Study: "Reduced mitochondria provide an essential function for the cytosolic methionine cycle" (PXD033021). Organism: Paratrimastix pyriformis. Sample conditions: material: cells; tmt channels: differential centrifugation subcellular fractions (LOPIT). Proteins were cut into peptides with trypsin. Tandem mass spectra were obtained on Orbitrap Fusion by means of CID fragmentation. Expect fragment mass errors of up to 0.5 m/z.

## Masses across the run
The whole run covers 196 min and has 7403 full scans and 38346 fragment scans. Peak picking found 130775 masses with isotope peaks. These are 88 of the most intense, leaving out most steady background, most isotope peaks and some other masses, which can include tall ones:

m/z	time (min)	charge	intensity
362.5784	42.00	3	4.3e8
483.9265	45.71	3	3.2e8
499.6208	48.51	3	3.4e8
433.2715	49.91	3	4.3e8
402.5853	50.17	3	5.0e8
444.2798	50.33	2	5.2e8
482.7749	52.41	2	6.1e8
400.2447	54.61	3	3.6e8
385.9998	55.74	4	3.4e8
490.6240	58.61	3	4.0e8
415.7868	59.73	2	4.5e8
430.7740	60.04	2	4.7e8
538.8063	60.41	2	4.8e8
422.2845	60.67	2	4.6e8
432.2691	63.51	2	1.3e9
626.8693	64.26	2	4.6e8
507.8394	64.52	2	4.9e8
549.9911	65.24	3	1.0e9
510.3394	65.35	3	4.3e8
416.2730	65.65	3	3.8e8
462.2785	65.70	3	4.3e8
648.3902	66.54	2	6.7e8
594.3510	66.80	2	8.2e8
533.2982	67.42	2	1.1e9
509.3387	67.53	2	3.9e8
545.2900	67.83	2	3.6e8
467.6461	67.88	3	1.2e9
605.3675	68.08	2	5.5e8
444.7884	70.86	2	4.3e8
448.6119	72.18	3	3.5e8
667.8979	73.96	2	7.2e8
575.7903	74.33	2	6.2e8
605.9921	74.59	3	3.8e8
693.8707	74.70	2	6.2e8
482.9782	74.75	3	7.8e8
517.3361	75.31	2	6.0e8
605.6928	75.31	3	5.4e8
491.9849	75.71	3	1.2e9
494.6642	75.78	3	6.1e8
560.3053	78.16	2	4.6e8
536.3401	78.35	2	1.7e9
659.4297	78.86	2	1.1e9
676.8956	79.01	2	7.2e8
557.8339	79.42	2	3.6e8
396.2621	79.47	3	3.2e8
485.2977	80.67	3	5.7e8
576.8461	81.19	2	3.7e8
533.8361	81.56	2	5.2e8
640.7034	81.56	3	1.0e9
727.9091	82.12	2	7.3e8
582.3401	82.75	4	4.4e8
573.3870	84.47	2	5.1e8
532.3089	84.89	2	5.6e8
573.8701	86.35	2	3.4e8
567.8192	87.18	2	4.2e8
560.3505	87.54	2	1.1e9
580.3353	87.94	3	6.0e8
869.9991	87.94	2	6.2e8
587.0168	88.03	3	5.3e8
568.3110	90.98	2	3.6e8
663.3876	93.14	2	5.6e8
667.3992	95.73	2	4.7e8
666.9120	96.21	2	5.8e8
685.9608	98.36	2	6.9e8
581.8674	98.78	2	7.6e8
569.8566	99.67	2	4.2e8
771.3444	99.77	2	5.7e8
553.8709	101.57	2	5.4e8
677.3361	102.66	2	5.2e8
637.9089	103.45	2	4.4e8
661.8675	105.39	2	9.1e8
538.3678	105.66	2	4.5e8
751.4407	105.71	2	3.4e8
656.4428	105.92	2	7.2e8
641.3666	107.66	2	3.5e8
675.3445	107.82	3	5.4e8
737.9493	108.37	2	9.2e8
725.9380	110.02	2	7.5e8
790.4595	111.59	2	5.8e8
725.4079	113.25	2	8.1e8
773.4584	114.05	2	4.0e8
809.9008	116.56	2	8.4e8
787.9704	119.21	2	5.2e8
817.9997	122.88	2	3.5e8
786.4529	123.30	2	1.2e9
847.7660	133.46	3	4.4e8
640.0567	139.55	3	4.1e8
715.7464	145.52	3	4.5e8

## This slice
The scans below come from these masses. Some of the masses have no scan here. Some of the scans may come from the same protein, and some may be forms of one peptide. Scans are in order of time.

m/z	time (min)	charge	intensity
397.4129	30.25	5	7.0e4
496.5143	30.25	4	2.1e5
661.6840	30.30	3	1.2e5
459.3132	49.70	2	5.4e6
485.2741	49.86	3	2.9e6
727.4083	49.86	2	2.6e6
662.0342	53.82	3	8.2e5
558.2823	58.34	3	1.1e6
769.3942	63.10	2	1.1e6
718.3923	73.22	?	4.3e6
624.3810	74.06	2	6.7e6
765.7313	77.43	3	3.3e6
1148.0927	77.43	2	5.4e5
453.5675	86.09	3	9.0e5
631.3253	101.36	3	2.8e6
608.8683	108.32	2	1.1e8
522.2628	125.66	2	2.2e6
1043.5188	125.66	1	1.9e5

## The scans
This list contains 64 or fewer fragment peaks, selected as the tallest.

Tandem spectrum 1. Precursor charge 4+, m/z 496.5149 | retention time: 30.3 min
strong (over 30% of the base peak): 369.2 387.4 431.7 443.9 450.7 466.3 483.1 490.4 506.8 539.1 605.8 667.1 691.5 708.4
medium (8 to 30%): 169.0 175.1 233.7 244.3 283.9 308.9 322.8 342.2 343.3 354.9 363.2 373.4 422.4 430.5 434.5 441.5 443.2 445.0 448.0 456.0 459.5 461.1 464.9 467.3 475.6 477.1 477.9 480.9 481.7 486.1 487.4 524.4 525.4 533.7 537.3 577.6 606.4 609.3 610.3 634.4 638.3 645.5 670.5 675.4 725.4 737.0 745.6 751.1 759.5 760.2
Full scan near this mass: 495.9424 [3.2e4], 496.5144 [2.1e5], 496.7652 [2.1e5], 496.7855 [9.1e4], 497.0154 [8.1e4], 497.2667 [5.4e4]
Annotation:
175.1,y1
322.8,b3(2+)
369.2,y3
387.4,b4(2+)
431.7,b8(3+)
459.5,y9(2+)
466.3,y4
467.3,y4+i
483.1,b10(3+)
487.4,a2
490.4,y13(3+)
506.8,b11(3+)
537.3,y5 or y10(2+)
539.1,b12(3+)
605.8,y11(2+)
634.4,y6
670.5,y12(2+)
675.4,b9(2+)
691.5,y7
759.5,b11(2+)
Peptide call: [TMT6plex]-REEEHRPEGPAPPPR
Confidence in the match: 99%
Source protein: Uncharacterized protein (PAPYR_1968, A0ABQ8UVK9)

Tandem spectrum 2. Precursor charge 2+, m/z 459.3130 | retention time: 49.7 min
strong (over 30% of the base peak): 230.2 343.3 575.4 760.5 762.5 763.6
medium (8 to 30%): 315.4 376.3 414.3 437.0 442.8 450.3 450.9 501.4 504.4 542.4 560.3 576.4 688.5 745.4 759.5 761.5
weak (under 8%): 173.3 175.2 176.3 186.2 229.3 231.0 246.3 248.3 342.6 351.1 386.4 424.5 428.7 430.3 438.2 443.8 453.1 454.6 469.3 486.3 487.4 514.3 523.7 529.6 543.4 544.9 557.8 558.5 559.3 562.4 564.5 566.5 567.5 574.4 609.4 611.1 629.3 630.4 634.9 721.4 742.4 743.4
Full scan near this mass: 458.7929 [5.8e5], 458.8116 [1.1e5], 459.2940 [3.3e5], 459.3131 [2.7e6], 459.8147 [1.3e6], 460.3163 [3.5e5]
Annotation: none
Peptide call: no peptide assigned

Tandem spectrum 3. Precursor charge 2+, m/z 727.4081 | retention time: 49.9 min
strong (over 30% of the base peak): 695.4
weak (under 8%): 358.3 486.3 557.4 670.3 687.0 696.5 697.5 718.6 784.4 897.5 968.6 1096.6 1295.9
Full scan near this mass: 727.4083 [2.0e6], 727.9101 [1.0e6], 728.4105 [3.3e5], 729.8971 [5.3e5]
Annotation:
486.3,b2
557.4,b3
670.3,b4
718.6,precursor-H2O(2+)
897.5,y6
968.6,y7
1096.6,y8
Peptide call: [TMT6plex]-QQALSSSM[Oxidation]K[TMT6plex]
Confidence in the match: 90%
Source protein: RRM domain-containing protein (PAPYR_10879, A0ABQ8U8U7)

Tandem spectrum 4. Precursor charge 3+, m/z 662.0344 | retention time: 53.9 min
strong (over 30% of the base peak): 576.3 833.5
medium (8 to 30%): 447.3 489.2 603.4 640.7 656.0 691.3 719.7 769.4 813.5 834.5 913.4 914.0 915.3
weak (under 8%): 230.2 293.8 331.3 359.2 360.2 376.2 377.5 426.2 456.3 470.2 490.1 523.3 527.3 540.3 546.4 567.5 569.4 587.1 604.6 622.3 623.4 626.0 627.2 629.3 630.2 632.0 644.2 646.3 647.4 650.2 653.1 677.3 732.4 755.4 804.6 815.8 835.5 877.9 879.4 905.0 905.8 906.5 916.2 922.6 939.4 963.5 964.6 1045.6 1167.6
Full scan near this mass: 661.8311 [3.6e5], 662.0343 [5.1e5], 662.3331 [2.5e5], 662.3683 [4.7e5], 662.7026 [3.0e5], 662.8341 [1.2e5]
Annotation:
331.3,a1
376.2,y1
447.3,y2
470.2,b7(2+)
523.3,y8(2+)
546.4,y3
569.4,b3-NH3
576.3,b9(2+)
603.4,y4
656.0,precursor-H2O(3+)
719.7,b12(2+)
732.4,y5
813.5,y14(2+)
833.5,y6
834.5,y6+i
1045.6,y8
Peptide call: [TMT6plex]-EARPQGAPDTEGVAK[TMT6plex]
Confidence in the match: 99%
Source protein: Nascent polypeptide-associated complex subunit alpha, muscle-specific form-like (PAPYR_319, A0ABQ8UY79)

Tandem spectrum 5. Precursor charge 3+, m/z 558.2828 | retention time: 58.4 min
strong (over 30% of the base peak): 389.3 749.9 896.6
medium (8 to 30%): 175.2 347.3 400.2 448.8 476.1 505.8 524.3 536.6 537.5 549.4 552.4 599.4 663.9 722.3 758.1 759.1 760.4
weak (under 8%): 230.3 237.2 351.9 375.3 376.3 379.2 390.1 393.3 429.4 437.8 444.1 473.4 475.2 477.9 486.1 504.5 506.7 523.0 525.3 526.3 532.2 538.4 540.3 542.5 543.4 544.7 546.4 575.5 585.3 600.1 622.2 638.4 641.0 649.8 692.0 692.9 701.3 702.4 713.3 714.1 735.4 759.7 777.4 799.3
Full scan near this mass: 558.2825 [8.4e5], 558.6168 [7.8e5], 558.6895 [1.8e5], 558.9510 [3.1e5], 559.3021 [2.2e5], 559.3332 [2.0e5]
Annotation:
175.2,y1
347.3,y3
389.3,b4(2+)
393.3,b1
400.2,y7(2+)
448.8,y8(2+)
476.1,y4
524.3,b2
525.3,b2+i
552.4,precursor-H2O(3+)
575.5,y10(2+)
599.4,b8(2+)
641.0,y11(2+)
663.9,b9(2+)
702.4,y6
749.9,b11(2+)
760.4,b4-NH3
777.4,b4
896.6,y8
Peptide call: [TMT6plex]-YMPRPPPEEGDR
Confidence in the match: 99%
Source protein: Uncharacterized protein (PAPYR_1968, A0ABQ8UVK9)

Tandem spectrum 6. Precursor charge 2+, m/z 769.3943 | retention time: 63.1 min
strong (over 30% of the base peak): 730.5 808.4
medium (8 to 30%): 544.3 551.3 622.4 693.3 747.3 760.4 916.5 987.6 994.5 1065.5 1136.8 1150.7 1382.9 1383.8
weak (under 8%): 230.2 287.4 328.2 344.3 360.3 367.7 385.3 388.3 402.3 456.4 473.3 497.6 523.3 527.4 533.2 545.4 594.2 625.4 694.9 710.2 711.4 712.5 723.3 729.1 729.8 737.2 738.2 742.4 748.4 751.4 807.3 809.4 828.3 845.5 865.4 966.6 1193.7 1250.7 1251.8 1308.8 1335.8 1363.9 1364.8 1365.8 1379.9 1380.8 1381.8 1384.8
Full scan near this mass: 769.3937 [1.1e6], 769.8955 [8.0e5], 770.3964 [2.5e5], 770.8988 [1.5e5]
Annotation:
287.4,b1
360.3,a2
385.3,y4-NH3
388.3,b2
402.3,y4
473.3,y5
523.3,a3
533.2,b3-H2O
544.3,y6
545.4,y6+i
551.3,b3
622.4,b4
693.3,b5
730.5,y8
760.4,precursor-H2O(2+)
808.4,b6
809.4,b6+i
845.5,y9
865.4,b7
916.5,y10
966.6,a8
987.6,y11
994.5,b8
1065.5,b9
1150.7,y12
1193.7,b11
1250.7,b12
1251.8,b12+i
1363.9,b13
1364.8,b13+i
Peptide call: [TMT6plex]-GTYAADGEAAGGLR
Confidence in the match: 99%
Source protein: Transcription elongation factor SPT5 (PAPYR_9632, A0ABQ8U7U9)

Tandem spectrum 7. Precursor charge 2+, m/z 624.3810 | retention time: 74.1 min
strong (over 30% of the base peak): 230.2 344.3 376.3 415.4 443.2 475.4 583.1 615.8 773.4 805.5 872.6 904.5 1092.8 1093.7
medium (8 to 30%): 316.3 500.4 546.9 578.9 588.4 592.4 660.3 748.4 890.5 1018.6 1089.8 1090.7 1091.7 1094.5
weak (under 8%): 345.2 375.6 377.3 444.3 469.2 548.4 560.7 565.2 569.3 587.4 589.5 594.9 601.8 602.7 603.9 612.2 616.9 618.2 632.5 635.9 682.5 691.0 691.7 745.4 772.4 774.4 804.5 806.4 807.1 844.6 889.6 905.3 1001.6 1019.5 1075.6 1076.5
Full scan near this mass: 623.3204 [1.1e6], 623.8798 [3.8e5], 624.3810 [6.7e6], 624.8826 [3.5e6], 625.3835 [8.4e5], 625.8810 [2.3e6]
Annotation:
316.3,a1
344.3,b1
376.3,y1
377.3,y1+i
415.4,a2
443.2,b2
444.3,b2+i
475.4,y2
500.4,b3
588.4,y3
589.5,y3+i
615.8,precursor-H2O(2+)
660.3,b4
745.4,a5
748.4,y4
773.4,b5
774.4,b5+i
805.5,y5
806.4,y5+i
872.6,b6
904.5,y6
905.3,y6+i
Peptide call: [TMT6plex]-NVGC[Carbamidomethyl]IVK[TMT6plex]
Confidence in the match: 99%
Source protein: Transcription elongation factor SPT5 (PAPYR_9632, A0ABQ8U7U9)

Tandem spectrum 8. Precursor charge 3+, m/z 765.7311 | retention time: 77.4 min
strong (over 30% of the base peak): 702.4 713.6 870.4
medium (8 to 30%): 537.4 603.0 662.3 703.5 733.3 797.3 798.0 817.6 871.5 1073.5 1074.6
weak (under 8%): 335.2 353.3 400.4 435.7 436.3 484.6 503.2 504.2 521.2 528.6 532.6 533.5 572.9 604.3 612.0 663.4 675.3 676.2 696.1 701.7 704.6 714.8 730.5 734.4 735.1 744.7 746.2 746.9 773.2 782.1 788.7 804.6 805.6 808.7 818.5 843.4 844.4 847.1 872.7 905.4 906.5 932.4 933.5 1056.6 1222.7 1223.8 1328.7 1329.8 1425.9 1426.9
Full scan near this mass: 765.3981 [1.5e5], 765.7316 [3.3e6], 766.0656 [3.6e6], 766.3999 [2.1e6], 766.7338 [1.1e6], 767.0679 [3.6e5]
Annotation:
537.4,y11(2+)
603.0,b12-H2O(2+)
612.0,b12(2+)
662.3,y6
663.4,y6+i
702.4,b6
703.5,b6+i
713.6,y15(2+)
733.3,y7
734.4,y7+i
782.1,b16(2+)
797.3,y17(2+)
817.6,b17(2+)
870.4,b8
871.5,b8+i
905.4,y9
906.5,y9+i
1073.5,y11
1222.7,b12
1223.8,b12+i
Peptide call: [TMT6plex]-SAGSAVPAPPSAPATAAPTSSDR
Confidence in the match: 99%
Source protein: Uncharacterized protein (PAPYR_1968, A0ABQ8UVK9)

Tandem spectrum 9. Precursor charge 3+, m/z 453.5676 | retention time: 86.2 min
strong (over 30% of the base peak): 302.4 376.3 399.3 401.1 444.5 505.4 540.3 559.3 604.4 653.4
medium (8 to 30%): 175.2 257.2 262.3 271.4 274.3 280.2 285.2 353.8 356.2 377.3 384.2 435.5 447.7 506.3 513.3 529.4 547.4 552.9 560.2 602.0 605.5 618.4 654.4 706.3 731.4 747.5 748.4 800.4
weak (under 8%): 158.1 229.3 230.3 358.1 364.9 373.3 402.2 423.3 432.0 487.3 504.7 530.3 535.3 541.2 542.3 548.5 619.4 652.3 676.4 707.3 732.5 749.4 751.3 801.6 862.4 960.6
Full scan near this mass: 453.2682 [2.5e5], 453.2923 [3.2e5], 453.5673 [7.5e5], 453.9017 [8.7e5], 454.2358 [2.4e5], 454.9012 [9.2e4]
Annotation:
158.1,y1-NH3
175.2,y1
262.3,y2
280.2,y4(2+)
353.8,y5(2+)
399.3,y3
401.1,b4(2+)
447.7,precursor-H2O(3+)
540.3,b2
559.3,y4
560.2,y4+i
653.4,b3
654.4,b3+i
706.3,y5
707.3,y5+i
800.4,b4
801.6,b4+i
960.6,b5
Peptide call: [TMT6plex]-FYLFC[Carbamidomethyl]HSR
Confidence in the match: 99%
Source protein: Transcription elongation factor SPT5 (PAPYR_9632, A0ABQ8U7U9)

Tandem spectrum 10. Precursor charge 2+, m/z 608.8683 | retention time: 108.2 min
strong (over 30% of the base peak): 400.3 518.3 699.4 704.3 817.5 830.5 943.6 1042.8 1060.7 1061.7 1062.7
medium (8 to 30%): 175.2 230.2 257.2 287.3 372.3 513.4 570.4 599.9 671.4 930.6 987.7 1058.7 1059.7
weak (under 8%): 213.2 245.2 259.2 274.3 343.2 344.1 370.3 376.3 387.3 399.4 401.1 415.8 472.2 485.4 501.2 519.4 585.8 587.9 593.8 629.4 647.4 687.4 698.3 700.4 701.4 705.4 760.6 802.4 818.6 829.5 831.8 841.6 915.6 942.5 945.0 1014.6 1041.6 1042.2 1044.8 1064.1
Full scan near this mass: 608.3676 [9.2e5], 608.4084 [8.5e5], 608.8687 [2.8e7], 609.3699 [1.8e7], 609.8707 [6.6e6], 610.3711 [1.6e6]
Annotation:
175.2,y1
257.2,y2-NH3
259.2,a1
274.3,y2
287.3,b1
370.3,y3-NH3
372.3,a2
387.3,y3
400.3,b2
485.4,a3
513.4,b3
518.3,y4
519.4,y4+i
570.4,b4
599.9,precursor-H2O(2+)
647.4,y5
671.4,a5
699.4,b5
700.4,b5+i
704.3,y6
705.4,y6+i
802.4,a6
817.5,y7
818.6,y7+i
830.5,b6
915.6,a7
930.6,y8
943.6,b7
1042.8,b8
Peptide call: [TMT6plex]-GLIGEMIVR
Confidence in the match: 99%
Source protein: Nucleoside diphosphate kinase (PAPYR_7437, A0ABQ8UFF2)

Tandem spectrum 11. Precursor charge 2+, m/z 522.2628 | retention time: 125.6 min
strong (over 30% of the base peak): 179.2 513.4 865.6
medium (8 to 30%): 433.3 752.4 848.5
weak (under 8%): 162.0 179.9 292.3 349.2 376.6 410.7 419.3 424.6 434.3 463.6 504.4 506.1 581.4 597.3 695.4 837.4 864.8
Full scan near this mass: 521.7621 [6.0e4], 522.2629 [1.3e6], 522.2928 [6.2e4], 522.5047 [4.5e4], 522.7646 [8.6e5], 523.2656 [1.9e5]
Annotation:
179.2,y1
292.3,y2
349.2,y3
513.4,precursor-H2O(2+)
581.4,b3
695.4,b4
752.4,b5
848.5,b6-NH3
865.6,b6
Peptide call: [TMT6plex]-GFFNGIC[Carbamidomethyl]
Confidence in the match: 99%
Source protein: Nucleoside diphosphate kinase (PAPYR_7437, A0ABQ8UFF2)

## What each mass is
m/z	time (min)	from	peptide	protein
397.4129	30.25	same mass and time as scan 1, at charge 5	[TMT6plex]-REEEHRPEGPAPPPR	Uncharacterized protein (A0ABQ8UVK9)
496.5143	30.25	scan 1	[TMT6plex]-REEEHRPEGPAPPPR	Uncharacterized protein (A0ABQ8UVK9)
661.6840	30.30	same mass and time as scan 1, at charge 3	[TMT6plex]-REEEHRPEGPAPPPR	Uncharacterized protein (A0ABQ8UVK9)
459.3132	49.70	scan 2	unlabelled	-
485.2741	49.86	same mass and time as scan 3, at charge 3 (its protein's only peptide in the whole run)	[TMT6plex]-QQALSSSM[Oxidation]K[TMT6plex]	RRM domain-containing protein (A0ABQ8U8U7) (rests on one peptide)
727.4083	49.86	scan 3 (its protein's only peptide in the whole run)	[TMT6plex]-QQALSSSM[Oxidation]K[TMT6plex]	RRM domain-containing protein (A0ABQ8U8U7) (rests on one peptide)
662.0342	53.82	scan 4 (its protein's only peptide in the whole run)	[TMT6plex]-EARPQGAPDTEGVAK[TMT6plex]	Nascent polypeptide-associated complex subunit alpha, muscle-specific form-like (A0ABQ8UY79) (rests on one peptide)
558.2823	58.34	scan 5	[TMT6plex]-YMPRPPPEEGDR	Uncharacterized protein (A0ABQ8UVK9)
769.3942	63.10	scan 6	[TMT6plex]-GTYAADGEAAGGLR	Transcription elongation factor SPT5 (A0ABQ8U7U9)
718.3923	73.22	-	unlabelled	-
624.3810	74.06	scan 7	[TMT6plex]-NVGC[Carbamidomethyl]IVK[TMT6plex]	Transcription elongation factor SPT5 (A0ABQ8U7U9)
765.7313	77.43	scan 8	[TMT6plex]-SAGSAVPAPPSAPATAAPTSSDR	Uncharacterized protein (A0ABQ8UVK9)
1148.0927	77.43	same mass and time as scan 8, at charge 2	[TMT6plex]-SAGSAVPAPPSAPATAAPTSSDR	Uncharacterized protein (A0ABQ8UVK9)
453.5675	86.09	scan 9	[TMT6plex]-FYLFC[Carbamidomethyl]HSR	Transcription elongation factor SPT5 (A0ABQ8U7U9)
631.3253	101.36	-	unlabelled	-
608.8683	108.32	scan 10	[TMT6plex]-GLIGEMIVR	Nucleoside diphosphate kinase (A0ABQ8UFF2)
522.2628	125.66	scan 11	[TMT6plex]-GFFNGIC[Carbamidomethyl]	Nucleoside diphosphate kinase (A0ABQ8UFF2)
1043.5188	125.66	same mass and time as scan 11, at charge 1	[TMT6plex]-GFFNGIC[Carbamidomethyl]	Nucleoside diphosphate kinase (A0ABQ8UFF2)

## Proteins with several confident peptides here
- Scans 1, 5 and 8: 3 peptides of Uncharacterized protein (PAPYR_1968, A0ABQ8UVK9). These scans cover residues 657-679, 748-762 and 829-840 of its 1257 residues.
- Scans 6, 7 and 9: 3 peptides of Transcription elongation factor SPT5 (PAPYR_9632, A0ABQ8U7U9). These scans cover residues 83-96, 509-515 and 583-590 of its 1133 residues.
- Scans 10 and 11: 2 peptides of Nucleoside diphosphate kinase (PAPYR_7437, A0ABQ8UFF2). These scans cover residues 31-39 and 71-77 of its 166 residues.